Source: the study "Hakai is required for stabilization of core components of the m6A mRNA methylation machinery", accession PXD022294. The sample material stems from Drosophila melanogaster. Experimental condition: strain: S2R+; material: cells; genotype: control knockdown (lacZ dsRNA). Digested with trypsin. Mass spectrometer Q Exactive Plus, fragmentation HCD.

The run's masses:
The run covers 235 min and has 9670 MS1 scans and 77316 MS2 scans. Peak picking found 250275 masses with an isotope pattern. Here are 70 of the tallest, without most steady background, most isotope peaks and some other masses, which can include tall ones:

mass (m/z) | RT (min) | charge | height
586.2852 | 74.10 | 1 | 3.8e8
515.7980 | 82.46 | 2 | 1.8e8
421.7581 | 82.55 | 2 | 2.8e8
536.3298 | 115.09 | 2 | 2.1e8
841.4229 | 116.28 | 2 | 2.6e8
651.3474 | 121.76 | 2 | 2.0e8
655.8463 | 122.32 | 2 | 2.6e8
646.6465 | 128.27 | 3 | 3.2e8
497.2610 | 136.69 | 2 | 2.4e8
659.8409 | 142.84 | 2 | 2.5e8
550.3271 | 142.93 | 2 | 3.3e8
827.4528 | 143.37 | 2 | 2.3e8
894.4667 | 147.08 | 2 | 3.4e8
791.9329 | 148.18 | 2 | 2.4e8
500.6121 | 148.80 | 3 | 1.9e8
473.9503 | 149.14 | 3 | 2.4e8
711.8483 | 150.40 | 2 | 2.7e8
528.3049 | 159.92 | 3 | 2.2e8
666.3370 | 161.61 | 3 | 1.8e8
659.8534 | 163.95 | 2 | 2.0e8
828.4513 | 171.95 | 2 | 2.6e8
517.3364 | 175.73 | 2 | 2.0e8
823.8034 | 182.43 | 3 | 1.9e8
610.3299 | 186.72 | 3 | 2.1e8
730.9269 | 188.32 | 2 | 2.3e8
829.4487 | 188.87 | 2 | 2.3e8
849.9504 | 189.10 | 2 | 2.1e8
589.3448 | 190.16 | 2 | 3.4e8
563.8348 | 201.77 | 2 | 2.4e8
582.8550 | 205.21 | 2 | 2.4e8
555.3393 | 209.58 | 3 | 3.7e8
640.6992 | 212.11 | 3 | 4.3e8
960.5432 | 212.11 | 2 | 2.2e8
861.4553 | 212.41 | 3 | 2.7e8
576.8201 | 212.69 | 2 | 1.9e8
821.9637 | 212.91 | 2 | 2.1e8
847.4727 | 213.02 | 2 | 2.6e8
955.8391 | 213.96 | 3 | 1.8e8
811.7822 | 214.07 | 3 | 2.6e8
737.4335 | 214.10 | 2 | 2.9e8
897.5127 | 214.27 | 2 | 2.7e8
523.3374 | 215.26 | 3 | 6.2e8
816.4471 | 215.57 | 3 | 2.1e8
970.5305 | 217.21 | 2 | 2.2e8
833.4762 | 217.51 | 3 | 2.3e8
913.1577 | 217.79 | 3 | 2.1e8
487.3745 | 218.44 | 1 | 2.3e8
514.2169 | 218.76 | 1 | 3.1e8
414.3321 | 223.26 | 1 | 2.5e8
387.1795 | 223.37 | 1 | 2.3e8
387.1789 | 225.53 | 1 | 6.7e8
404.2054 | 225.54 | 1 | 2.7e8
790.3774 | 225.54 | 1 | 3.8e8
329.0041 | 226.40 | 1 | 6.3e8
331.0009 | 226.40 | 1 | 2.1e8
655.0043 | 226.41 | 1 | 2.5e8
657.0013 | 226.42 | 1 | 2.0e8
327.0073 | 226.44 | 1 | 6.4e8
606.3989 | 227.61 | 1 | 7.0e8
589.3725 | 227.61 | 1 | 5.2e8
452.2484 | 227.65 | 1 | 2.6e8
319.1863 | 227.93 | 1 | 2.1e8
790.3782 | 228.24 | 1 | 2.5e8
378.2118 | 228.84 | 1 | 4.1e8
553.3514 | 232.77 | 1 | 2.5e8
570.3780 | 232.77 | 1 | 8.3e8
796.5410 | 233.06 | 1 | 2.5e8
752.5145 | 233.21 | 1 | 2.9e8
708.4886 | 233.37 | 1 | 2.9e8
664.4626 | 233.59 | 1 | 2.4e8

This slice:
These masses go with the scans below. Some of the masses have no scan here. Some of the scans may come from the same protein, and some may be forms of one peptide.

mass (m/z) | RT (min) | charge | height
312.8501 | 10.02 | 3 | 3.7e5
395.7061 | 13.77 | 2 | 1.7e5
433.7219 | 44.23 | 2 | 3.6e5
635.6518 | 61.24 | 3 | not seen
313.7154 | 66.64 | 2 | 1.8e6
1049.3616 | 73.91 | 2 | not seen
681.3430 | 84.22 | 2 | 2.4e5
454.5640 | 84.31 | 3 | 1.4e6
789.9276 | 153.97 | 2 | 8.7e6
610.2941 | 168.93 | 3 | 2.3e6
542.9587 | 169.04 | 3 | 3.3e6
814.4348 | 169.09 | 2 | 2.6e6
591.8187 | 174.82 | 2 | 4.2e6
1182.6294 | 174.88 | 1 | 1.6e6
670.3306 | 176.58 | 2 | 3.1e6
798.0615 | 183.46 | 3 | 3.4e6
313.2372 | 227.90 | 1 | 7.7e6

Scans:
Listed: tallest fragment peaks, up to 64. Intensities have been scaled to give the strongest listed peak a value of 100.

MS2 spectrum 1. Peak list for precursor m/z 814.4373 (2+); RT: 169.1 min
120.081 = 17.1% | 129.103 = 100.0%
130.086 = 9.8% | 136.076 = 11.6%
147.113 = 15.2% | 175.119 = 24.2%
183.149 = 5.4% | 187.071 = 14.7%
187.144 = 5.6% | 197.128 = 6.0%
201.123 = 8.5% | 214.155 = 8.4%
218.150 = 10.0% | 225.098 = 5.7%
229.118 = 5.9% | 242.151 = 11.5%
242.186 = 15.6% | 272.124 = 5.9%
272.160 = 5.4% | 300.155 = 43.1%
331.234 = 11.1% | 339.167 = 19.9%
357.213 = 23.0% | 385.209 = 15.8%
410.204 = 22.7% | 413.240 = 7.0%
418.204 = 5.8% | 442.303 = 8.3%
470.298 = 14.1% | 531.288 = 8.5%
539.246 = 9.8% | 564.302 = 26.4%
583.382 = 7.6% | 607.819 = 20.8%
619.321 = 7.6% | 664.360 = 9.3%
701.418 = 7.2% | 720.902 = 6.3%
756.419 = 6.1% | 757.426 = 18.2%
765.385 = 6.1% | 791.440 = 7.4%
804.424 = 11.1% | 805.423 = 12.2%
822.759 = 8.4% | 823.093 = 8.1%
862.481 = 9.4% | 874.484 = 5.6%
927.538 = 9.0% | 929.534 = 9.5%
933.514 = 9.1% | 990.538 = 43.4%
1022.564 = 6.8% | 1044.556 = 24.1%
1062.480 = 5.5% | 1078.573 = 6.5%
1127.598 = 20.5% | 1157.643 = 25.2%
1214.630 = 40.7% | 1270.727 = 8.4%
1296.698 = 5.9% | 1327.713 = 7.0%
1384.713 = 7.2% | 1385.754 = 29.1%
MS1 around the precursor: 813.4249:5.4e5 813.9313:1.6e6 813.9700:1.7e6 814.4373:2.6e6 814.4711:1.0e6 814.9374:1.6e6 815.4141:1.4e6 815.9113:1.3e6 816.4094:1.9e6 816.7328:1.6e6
Assignment: DALISHGAAFLLQDR at M+1, probability 99%
Protein: DNA-directed RNA polymerase I subunit RPA2 (Polr1B, P20028)
Identified fragments: Imm-F at 120.081 | y1 at 175.119 | b2 at 187.071 | int IS at 201.123 | int LQ-CO at 214.155 | int SH at 225.098 | int LQ at 242.151 | a3 at 272.160 | b3 at 300.155 | b4 at 413.240 | y3 at 418.204 | y4 at 531.288 | y10++ at 564.302 | y11++ at 607.819 | b6-H2O at 619.321 | y12++ at 664.360 | y13++ at 720.902 | y14++ at 756.419 | b8 at 765.385 | y6 at 791.440 | precursor-NH3++ at 805.423 | y7 at 862.481 | y8 at 933.514 | y9 at 990.538 | b11-H2O at 1078.573 | y10 at 1127.598 | y11 at 1214.630 | y12 at 1327.713

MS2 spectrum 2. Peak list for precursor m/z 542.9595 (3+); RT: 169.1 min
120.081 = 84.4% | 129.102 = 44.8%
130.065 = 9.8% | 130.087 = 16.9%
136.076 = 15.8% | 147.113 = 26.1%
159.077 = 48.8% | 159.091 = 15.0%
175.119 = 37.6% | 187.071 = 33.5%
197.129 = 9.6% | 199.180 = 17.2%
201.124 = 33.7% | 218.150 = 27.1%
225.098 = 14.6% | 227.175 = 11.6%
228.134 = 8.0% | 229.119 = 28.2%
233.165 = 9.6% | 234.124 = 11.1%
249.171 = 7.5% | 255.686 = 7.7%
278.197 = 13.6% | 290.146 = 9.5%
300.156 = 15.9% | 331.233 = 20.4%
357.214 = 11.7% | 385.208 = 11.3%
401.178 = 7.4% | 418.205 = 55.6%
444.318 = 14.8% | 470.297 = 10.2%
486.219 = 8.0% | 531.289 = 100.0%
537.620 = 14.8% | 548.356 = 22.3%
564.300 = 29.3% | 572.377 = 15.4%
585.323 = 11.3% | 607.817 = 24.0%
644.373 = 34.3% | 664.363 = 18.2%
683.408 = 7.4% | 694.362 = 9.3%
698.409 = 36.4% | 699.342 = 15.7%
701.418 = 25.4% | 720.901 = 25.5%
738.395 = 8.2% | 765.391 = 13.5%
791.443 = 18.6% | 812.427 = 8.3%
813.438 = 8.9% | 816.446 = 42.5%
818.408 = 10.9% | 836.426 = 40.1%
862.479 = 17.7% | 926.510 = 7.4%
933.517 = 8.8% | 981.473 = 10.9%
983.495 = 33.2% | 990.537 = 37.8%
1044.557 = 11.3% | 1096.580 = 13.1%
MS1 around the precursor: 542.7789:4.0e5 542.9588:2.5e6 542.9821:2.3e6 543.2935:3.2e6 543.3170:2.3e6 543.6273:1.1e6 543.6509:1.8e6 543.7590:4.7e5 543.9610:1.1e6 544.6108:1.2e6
Assignment: DALISHGAAFLLQDR, probability 99%
Protein: DNA-directed RNA polymerase I subunit RPA2 (Polr1B, P20028)
Identified fragments: Imm-F at 120.081 | a2 at 159.077 | y1 at 175.119 | b2 at 187.071 | int LI-CO at 199.180 | int IS at 201.124 | int SH at 225.098 | int LI at 227.175 | y2 at 290.146 | b3 at 300.156 | y3-NH3 at 401.178 | y3 at 418.205 | y4 at 531.289 | y10++ at 564.300 | y11++ at 607.817 | y5 at 644.373 | y12++ at 664.363 | y13++ at 720.901 | b8 at 765.391 | y6 at 791.443 | b9 at 836.426 | y7 at 862.479 | y8 at 933.517 | b10 at 983.495 | y9 at 990.537 | b11 at 1096.580
Likely interfering peptide: IKDIIDLDEQILAK (3+), giving y1 at 147.113 | y2 at 218.150 | y3 at 331.233 | b3 at 357.214 | y4 at 444.318 | b4 at 470.297 | y5 at 572.377 | b6 at 698.409 | y6 at 701.418 | y7 at 816.446 | y9 at 1044.557

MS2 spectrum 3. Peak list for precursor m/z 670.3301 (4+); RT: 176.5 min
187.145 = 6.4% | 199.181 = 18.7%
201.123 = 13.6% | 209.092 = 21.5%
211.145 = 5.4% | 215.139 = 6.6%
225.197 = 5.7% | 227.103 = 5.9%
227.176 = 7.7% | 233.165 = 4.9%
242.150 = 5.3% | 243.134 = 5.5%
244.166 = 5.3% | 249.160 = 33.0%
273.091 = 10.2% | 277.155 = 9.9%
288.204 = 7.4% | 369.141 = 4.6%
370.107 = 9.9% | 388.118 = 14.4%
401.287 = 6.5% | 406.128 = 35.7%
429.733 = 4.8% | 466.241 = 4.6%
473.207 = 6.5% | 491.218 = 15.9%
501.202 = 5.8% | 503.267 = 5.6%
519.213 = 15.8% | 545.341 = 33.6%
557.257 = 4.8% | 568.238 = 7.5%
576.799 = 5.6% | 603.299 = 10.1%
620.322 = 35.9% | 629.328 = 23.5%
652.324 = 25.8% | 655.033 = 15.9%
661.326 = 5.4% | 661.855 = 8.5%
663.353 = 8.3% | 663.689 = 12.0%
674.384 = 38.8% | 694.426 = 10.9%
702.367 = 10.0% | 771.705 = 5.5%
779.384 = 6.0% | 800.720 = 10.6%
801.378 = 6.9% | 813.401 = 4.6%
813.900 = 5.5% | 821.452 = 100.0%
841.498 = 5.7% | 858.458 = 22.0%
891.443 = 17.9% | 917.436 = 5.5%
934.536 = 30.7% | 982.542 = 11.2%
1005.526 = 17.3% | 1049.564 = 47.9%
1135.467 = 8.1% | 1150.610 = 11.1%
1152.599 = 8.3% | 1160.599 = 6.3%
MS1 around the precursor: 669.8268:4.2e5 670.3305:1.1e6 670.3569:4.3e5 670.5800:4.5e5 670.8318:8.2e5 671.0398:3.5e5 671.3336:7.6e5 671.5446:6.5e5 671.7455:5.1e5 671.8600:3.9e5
Assignment: LYSGVDGREM(+15.99)TADIFFGVVHYQR at M+2, probability 90%
Protein: DNA-directed RNA polymerase I subunit RPA2 (Polr1B, P20028)
Identified fragments: a2 at 249.160 | b2 at 277.155 | y7++ at 429.733 | y3 at 466.241 | y8++ at 503.267 | y9++ at 576.799 | y4 at 603.299 | y5 at 702.367 | y20+++ at 771.705 | y21+++ at 800.720 | y7 at 858.458 | y8 at 1005.526 | y9 at 1152.599

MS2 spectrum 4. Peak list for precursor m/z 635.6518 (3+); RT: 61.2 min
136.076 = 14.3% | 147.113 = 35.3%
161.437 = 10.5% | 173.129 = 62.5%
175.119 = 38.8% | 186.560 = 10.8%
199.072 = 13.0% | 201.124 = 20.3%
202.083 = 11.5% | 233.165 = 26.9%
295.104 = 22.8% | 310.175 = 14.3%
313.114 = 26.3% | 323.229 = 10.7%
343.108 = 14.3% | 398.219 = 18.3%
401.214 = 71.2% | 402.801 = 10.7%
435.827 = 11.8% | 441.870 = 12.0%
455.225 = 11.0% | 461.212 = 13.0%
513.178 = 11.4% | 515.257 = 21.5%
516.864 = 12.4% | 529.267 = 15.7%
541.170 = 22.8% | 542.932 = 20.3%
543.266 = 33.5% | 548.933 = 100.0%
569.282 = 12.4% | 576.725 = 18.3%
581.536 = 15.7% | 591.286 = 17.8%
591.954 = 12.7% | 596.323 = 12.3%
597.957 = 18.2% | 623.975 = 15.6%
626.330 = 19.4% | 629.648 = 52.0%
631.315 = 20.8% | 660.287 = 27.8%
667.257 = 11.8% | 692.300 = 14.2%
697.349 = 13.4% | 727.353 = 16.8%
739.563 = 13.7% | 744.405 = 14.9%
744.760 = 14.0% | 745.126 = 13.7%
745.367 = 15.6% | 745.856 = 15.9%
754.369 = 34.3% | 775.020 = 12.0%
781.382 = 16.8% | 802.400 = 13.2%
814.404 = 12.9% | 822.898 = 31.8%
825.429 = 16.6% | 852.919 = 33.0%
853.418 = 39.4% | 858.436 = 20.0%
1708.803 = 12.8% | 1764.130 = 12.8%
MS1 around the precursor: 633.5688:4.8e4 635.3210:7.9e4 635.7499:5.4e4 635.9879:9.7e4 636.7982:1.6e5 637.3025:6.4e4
Assignment: LFHNSDKTHTLVC(+125.05)HK, probability 85%
Protein: DNA-directed RNA polymerase I subunit RPA2 (Polr1B, P20028)
Identified fragments: y1 at 147.113 | a2 at 233.165 | b3 at 398.219 | y13+++ at 548.933 | b10++ at 591.286 | y9++ at 596.323 | y14+++ at 597.957 | precursor-H2O+++ at 629.648 | y11++ at 697.349 | y12-H2O++ at 745.367 | y12-NH3++ at 745.856 | y12++ at 754.369 | y13++ at 822.898 | y6 at 825.429

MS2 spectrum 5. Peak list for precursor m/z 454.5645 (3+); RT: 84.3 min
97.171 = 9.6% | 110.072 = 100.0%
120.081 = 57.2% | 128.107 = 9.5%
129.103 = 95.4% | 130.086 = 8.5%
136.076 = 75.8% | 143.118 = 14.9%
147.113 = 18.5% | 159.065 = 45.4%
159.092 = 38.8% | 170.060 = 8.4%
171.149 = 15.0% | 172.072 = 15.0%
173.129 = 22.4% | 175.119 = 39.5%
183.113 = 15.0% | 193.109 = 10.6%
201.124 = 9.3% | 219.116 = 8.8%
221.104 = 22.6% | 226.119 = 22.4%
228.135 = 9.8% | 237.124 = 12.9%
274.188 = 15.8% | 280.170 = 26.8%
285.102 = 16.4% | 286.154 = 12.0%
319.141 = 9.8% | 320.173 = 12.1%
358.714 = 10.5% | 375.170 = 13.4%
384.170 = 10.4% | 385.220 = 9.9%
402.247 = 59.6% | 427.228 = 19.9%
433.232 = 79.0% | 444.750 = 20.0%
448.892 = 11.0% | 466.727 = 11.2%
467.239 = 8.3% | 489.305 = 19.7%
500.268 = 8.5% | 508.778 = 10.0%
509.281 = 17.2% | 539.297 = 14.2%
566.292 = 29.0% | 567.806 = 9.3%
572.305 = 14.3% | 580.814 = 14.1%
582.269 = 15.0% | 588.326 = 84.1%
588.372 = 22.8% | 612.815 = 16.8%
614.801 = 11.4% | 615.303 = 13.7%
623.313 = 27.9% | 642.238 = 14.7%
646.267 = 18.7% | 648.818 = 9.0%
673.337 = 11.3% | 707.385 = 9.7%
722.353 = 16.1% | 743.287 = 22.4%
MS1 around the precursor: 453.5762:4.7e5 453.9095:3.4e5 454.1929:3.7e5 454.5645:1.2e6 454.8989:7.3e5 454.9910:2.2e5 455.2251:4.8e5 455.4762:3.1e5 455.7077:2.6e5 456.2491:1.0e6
Assignment: HM(+15.99)VFDKWQVR, probability 99%
Protein: DNA-directed RNA polymerase I subunit RPA2 (Polr1B, P20028)
Identified fragments: Imm-H at 110.072 | Imm-F at 120.081 | Imm-W at 159.092 | y1 at 175.119 | b2-CH4SO at 221.104 | y2 at 274.188 | b2 at 285.102 | y4-NH3++ at 286.154 | b3-CH4SO at 320.173 | y5++ at 358.714 | b3 at 384.170 | y3-NH3 at 385.220 | y3 at 402.247 | precursor-CH4SO+++ at 433.232 | precursor-NH3+++ at 448.892 | b4-CH4SO at 467.239 | y8++ at 539.297 | y9-CH4SO++ at 580.814 | b5-CH4SO at 582.269 | y4 at 588.326 | y9++ at 612.815 | b5 at 646.267

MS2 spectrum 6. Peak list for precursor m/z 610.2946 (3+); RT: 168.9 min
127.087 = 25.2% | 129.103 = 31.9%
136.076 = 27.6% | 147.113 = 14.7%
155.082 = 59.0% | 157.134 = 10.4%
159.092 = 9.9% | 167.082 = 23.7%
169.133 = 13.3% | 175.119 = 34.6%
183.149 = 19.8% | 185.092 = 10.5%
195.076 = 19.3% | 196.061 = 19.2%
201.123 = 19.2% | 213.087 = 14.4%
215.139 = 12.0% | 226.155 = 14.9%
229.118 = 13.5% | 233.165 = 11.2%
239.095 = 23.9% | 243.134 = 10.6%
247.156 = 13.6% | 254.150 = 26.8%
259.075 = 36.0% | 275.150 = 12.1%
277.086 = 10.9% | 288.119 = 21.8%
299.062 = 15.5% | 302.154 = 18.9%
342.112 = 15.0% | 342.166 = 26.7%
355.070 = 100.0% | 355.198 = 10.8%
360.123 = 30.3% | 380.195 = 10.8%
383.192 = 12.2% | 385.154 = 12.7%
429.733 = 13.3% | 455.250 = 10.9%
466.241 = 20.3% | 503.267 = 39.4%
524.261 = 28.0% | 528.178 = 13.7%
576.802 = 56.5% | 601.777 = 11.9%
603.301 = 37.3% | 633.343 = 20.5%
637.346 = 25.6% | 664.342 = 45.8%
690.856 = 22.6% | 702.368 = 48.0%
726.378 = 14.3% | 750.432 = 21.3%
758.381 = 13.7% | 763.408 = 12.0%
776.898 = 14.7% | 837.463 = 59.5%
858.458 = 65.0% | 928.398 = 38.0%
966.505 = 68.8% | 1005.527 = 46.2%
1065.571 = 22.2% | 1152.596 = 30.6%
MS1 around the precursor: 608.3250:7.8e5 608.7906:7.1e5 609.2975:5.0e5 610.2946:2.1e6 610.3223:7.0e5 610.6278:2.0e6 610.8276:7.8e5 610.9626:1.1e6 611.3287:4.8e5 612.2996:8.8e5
Assignment: EM(+15.99)TADIFFGVVHYQR, probability 99%
Protein: DNA-directed RNA polymerase I subunit RPA2 (Polr1B, P20028)
Identified fragments: Imm-Y at 136.076 | y1 at 175.119 | b2-CH4SO at 213.087 | b2-H2O at 259.075 | b2 at 277.086 | int TAD at 288.119 | y4++ at 302.154 | b3-H2O at 360.123 | y7++ at 429.733 | y3 at 466.241 | y8++ at 503.267 | y9++ at 576.802 | y4 at 603.301 | y10++ at 633.343 | y11++ at 690.856 | y5 at 702.368 | y12++ at 726.378 | y13++ at 776.898 | y7 at 858.458 | y8 at 1005.527 | y9 at 1152.596

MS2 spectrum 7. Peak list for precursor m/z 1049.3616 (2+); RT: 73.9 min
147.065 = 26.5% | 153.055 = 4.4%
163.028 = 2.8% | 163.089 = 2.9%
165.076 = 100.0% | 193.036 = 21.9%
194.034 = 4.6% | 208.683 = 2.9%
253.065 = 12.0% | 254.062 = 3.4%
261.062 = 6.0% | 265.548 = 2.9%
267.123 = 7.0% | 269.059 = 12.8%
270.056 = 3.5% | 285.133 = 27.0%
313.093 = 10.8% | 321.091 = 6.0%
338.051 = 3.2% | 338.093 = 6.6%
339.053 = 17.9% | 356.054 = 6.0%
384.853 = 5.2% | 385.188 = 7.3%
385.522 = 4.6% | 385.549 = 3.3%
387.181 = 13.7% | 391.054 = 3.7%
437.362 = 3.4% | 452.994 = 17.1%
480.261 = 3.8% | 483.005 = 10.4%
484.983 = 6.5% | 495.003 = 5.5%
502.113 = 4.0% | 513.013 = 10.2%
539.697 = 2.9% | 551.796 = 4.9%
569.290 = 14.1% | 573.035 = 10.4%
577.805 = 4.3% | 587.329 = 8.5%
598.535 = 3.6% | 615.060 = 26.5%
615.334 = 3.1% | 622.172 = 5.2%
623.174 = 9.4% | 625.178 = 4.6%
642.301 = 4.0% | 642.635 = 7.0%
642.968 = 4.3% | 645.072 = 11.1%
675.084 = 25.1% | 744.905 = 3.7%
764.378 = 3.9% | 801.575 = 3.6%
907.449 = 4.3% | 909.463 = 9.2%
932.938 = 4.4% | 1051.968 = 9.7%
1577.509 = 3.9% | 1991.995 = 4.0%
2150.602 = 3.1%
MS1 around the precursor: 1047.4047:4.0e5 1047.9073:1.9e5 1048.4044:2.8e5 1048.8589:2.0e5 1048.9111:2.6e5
Assignment: none found

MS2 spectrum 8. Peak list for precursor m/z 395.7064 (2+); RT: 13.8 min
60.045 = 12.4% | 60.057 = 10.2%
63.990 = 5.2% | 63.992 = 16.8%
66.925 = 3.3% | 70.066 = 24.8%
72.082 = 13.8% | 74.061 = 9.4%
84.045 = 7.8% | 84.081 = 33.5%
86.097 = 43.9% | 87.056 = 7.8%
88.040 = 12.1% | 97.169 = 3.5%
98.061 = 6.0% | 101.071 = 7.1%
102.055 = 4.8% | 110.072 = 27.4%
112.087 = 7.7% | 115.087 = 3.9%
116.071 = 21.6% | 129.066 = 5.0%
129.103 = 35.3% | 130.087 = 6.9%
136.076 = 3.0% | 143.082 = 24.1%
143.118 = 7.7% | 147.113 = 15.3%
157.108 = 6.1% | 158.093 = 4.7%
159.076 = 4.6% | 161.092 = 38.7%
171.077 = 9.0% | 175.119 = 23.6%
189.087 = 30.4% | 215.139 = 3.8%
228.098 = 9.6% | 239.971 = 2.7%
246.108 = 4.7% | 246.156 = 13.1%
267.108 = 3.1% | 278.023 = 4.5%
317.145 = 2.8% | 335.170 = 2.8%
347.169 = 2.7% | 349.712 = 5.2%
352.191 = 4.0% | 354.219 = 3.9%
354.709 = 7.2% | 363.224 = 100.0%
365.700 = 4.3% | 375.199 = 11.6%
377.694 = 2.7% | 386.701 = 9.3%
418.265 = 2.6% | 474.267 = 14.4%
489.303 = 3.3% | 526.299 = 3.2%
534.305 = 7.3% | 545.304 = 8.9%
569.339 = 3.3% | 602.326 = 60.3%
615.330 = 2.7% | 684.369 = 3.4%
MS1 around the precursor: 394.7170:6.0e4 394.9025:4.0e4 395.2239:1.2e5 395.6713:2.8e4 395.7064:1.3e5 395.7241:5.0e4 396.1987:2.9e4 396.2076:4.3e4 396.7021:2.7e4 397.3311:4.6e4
Assignment: STGAVEAR, probability 99%
Protein: DNA-directed RNA polymerase I subunit RPA2 (Polr1B, P20028)
Identified fragments: a1 at 60.045 | Imm-V at 72.082 | Imm-T at 74.061 | Imm-E-H2O at 84.045 | Imm-E at 102.055 | Imm-R-NH3 at 112.087 | y1-H2O at 157.108 | y1-NH3 at 158.093 | a2 at 161.092 | b2-H2O at 171.077 | y1 at 175.119 | b2 at 189.087 | b3-H2O at 228.098 | b3 at 246.108 | y2 at 246.156 | b4 at 317.145 | y7++ at 352.191 | y3 at 375.199 | precursor-H2O++ at 386.701 | y4 at 474.267 | y5 at 545.304 | y6 at 602.326

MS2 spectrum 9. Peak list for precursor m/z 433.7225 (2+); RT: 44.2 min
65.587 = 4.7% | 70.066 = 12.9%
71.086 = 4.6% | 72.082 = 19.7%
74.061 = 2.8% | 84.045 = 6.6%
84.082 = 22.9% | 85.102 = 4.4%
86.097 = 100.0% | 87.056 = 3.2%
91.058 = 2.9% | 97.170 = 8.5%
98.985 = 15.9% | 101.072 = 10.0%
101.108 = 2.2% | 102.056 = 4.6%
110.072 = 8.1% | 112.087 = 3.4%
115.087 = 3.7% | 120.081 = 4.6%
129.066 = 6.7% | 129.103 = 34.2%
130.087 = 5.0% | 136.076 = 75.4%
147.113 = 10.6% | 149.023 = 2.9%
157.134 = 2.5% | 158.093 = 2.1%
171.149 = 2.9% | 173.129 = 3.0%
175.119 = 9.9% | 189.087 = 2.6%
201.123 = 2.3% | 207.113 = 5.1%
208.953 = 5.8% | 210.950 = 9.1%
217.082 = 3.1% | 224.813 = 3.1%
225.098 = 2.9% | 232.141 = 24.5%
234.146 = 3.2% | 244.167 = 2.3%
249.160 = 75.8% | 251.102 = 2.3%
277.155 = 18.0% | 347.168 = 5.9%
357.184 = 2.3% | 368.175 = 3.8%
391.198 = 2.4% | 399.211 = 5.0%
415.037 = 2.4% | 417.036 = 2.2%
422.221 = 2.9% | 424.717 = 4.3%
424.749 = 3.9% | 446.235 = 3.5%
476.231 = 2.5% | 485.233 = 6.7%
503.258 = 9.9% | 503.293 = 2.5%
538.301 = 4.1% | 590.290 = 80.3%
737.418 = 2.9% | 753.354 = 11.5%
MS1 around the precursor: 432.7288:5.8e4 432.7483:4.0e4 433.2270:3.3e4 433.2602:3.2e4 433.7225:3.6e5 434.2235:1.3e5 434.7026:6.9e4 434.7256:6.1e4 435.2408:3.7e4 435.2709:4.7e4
Assignment: LYSGVDGR, probability 99%
Protein: DNA-directed RNA polymerase I subunit RPA2 (Polr1B, P20028)
Identified fragments: Imm-V at 72.082 | Imm-L/I at 86.097 | Imm-R-NH3 at 112.087 | Imm-Y at 136.076 | y1-NH3 at 158.093 | y1 at 175.119 | y2 at 232.141 | a2 at 249.160 | int YS at 251.102 | b2 at 277.155 | y3 at 347.168 | y7-H2O++ at 368.175 | precursor-H2O++ at 424.717 | y4 at 446.235 | y5 at 503.258 | y6 at 590.290 | y7 at 753.354

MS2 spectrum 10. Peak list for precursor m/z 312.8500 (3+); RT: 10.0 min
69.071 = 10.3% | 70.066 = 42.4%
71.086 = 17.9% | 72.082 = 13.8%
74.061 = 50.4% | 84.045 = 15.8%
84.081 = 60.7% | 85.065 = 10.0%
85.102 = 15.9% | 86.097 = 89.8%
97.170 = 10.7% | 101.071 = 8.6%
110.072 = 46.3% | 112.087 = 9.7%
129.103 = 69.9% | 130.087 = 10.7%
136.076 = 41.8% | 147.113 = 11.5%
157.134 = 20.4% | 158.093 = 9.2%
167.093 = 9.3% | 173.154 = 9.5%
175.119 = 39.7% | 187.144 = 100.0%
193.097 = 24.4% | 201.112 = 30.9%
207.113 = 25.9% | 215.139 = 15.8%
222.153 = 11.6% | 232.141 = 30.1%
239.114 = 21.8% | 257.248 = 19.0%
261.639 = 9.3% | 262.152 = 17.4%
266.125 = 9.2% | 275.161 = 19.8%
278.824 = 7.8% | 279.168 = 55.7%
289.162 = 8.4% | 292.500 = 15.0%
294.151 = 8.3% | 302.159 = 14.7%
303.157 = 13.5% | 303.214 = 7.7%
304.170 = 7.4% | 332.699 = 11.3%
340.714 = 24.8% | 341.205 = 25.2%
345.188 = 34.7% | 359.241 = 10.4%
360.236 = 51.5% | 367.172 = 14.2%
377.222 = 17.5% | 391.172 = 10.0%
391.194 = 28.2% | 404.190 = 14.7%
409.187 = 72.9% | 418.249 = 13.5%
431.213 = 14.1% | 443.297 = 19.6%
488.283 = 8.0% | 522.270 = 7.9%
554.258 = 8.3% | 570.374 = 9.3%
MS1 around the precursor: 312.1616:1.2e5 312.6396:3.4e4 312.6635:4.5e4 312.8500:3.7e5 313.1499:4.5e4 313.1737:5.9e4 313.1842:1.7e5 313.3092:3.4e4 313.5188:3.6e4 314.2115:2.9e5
Assignment: THQPIKGR, probability 99%
Protein: DNA-directed RNA polymerase I subunit RPA2 (Polr1B, P20028)
Identified fragments: Imm-P at 70.066 | a1 at 74.061 | Imm-Q-NH3 at 84.045 | Imm-K-NH3 at 84.081 | Imm-L/I at 86.097 | Imm-Q at 101.071 | Imm-H at 110.072 | Imm-R-NH3 at 112.087 | y1-NH3 at 158.093 | y1 at 175.119 | y2 at 232.141 | b2 at 239.114 | y7+++ at 279.168 | y6-NH3++ at 341.205 | y3 at 360.236 | b3 at 367.172 | y7++ at 418.249 | y5 at 570.374

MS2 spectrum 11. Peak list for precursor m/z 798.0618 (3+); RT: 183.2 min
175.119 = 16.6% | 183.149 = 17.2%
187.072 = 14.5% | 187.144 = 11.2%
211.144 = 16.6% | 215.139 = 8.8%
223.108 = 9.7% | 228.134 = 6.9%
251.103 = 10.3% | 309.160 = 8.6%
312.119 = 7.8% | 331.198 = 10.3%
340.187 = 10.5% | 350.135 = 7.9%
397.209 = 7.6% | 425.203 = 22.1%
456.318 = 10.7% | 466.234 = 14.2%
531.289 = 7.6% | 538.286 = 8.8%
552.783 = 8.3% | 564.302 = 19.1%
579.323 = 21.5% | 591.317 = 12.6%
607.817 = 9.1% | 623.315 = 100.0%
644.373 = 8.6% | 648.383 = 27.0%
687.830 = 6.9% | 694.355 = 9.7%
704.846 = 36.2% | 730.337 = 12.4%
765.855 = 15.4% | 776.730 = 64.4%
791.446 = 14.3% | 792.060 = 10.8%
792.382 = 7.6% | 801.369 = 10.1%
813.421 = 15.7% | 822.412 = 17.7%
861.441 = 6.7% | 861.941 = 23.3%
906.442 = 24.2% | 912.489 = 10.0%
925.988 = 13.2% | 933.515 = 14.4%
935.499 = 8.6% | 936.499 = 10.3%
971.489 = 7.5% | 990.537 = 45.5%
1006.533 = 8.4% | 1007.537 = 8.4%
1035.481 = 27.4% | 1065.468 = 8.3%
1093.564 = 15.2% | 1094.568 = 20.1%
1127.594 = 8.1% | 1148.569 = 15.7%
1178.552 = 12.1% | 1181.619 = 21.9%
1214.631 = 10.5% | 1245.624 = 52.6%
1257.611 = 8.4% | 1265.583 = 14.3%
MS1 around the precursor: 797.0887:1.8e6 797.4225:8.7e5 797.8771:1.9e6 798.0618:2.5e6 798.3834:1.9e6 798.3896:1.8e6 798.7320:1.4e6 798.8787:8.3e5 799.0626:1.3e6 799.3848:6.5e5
Relative to scan 2, the neutral mass is about 765.31 Da heavier. Recurring here: scan 2's y1, y4, y5, y6, y8, y9, y10++ and y11++. Moved by the same mass: that scan's b3 to 1065.468 (b9 here).
Assignment: FGEM(+15.99)ERDALISHGAAFLLQDR, probability 99%
Protein: DNA-directed RNA polymerase I subunit RPA2 (Polr1B, P20028)
Identified fragments: y1 at 175.119 | y4 at 531.289 | y10++ at 564.302 | y11++ at 607.817 | y5 at 644.373 | b13++ at 730.337 | b14++ at 765.855 | precursor-CH4SO+++ at 776.730 | y6 at 791.446 | precursor-H2O+++ at 792.060 | precursor-NH3+++ at 792.382 | b15++ at 801.369 | y8 at 933.515 | y9 at 990.537 | b9 at 1065.468 | y10 at 1127.594 | b10 at 1178.552 | y11 at 1214.631 | b11 at 1265.583
Likely interfering peptide: GEYPLEC(+125.05)VLTM(+15.99)AK (2+), giving b2 at 187.072 | b3 at 350.135 | y4 at 466.234 | y7 at 906.442 | y8 at 1035.481 | y9 at 1148.569 | y10 at 1245.624

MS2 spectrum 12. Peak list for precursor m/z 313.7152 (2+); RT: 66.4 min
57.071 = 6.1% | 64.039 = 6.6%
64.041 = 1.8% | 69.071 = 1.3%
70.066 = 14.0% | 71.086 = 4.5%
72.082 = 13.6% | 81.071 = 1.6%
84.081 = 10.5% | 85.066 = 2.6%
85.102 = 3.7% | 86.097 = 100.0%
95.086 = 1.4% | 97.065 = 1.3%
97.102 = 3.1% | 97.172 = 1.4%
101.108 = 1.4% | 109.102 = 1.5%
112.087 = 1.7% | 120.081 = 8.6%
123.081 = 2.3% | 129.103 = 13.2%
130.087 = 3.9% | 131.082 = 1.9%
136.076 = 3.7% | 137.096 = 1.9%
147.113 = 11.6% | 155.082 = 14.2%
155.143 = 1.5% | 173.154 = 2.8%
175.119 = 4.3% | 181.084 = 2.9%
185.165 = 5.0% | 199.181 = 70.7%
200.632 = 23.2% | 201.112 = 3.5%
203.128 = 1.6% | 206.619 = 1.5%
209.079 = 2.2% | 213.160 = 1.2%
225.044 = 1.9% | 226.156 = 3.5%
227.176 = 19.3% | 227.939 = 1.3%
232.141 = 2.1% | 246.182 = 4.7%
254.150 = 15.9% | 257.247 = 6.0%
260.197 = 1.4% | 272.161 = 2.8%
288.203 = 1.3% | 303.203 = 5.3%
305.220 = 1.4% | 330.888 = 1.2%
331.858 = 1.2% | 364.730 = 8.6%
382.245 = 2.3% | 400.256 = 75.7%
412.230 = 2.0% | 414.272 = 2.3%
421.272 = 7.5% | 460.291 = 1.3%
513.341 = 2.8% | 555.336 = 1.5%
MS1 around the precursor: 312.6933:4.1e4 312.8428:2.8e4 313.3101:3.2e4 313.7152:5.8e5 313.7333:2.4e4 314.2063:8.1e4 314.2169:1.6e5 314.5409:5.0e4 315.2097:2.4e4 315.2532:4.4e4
Assignment: not identified

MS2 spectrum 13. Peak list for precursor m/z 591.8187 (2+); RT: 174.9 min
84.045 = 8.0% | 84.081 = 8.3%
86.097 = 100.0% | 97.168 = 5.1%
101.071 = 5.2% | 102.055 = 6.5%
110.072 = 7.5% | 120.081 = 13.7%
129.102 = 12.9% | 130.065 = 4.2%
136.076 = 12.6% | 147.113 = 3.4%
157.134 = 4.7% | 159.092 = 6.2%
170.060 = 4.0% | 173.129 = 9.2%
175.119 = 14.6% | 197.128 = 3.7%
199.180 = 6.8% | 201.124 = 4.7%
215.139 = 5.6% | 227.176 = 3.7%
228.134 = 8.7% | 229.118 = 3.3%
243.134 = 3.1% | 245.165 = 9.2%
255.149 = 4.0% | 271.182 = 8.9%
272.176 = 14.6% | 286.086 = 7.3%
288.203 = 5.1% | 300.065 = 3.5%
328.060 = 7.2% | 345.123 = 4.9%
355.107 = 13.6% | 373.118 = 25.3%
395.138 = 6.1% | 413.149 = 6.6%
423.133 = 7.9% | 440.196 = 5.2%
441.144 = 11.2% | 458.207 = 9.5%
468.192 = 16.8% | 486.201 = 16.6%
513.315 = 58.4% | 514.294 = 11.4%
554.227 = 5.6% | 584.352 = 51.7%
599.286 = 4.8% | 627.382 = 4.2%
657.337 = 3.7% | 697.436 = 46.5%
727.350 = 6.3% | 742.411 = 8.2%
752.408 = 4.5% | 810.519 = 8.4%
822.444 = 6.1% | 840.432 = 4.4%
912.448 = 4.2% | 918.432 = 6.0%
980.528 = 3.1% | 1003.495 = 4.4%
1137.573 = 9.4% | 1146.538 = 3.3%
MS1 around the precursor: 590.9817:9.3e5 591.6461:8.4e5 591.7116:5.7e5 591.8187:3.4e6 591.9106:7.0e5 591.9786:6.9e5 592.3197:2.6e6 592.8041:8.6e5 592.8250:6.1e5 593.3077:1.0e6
Assignment: C(+125.05)GSILAPLQR, probability 99%
Protein: DNA-directed RNA polymerase I subunit RPA2 (Polr1B, P20028)
Identified fragments: Imm-Q-NH3 at 84.045 | Imm-L/I at 86.097 | Imm-Q at 101.071 | int SI-CO at 173.129 | y1 at 175.119 | int IL-CO at 199.180 | int SI at 201.124 | int IL at 227.176 | b2 at 286.086 | a3 at 345.123 | b3-H2O at 355.107 | b3 at 373.118 | a4 at 458.207 | b4-H2O at 468.192 | b4 at 486.201 | y4 at 513.315 | y5 at 584.352 | b5 at 599.286 | y6 at 697.436 | y7 at 810.519

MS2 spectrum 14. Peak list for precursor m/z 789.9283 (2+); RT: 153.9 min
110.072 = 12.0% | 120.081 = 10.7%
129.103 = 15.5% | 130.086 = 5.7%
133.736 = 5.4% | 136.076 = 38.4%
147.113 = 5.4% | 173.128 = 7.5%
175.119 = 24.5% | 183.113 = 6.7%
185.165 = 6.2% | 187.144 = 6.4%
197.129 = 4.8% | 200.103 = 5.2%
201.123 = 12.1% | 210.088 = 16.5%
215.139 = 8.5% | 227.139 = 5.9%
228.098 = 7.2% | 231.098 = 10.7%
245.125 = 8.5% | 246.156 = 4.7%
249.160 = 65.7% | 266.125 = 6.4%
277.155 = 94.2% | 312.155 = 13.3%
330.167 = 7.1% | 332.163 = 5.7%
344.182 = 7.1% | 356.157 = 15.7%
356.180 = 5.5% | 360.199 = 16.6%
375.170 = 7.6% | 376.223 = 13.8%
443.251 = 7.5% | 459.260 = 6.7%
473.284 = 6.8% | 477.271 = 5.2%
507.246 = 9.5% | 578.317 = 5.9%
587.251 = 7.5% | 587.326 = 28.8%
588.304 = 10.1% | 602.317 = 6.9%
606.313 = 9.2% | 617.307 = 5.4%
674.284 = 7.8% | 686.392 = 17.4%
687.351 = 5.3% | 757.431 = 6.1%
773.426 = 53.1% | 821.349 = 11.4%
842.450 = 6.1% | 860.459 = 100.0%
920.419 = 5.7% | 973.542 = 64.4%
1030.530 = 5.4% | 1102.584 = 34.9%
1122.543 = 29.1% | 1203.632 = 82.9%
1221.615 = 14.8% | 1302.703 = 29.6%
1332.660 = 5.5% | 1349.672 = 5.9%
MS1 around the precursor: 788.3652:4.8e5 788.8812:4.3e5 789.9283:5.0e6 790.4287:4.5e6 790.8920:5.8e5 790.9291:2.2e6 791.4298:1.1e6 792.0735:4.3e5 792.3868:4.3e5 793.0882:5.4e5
Assignment: YLVTELSSVNINAR, probability 99%
Protein: DNA-directed RNA polymerase I subunit RPA2 (Polr1B, P20028)
Identified fragments: Imm-Y at 136.076 | int VT-CO at 173.128 | y1 at 175.119 | int VT-H2O at 183.113 | int VT at 201.123 | int TE at 231.098 | y2 at 246.156 | a2 at 249.160 | b2 at 277.155 | int VTE-H2O at 312.155 | int VTE at 330.167 | int TEL at 344.182 | y3 at 360.199 | b3 at 376.223 | int LVTE at 443.251 | b4-H2O at 459.260 | y4 at 473.284 | b4 at 477.271 | a5 at 578.317 | y5 at 587.326 | b5-H2O at 588.304 | y11++ at 602.317 | b5 at 606.313 | y6 at 686.392 | y7 at 773.426 | y8-H2O at 842.450 | y8 at 860.459 | y9 at 973.542 | y10 at 1102.584 | y11 at 1203.632 | y12 at 1302.703

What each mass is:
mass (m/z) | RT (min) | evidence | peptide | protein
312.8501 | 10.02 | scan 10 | THQPIKGR | Polr1B
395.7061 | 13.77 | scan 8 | STGAVEAR | Polr1B
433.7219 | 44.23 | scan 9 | LYSGVDGR | Polr1B
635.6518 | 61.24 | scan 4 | LFHNSDKTHTLVC(+125.05)HK | Polr1B
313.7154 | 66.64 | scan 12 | unassigned | -
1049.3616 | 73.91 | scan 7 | unassigned | -
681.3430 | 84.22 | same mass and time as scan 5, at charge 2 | HM(+15.99)VFDKWQVR | Polr1B
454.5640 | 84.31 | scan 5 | HM(+15.99)VFDKWQVR | Polr1B
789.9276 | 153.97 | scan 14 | YLVTELSSVNINAR | Polr1B
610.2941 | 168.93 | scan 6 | EM(+15.99)TADIFFGVVHYQR | Polr1B
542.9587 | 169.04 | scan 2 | DALISHGAAFLLQDR | Polr1B
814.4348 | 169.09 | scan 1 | DALISHGAAFLLQDR at M+1 | Polr1B
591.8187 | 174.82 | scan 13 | C(+125.05)GSILAPLQR | Polr1B
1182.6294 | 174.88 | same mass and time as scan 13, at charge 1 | C(+125.05)GSILAPLQR | Polr1B
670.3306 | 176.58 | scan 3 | LYSGVDGREM(+15.99)TADIFFGVVHYQR at M+2 | Polr1B
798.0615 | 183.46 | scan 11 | FGEM(+15.99)ERDALISHGAAFLLQDR | Polr1B
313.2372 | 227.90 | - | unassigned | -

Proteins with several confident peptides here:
- Scans 1, 2, 3, 4, 5, 6, 8, 9, 10, 11, 13 and 14: 11 peptides of DNA-directed RNA polymerase I subunit RPA2 (Polr1B, P20028). These scans cover residues 970-992, 995-1020, 1028-1073 and 1110-1123 of its 1129 residues.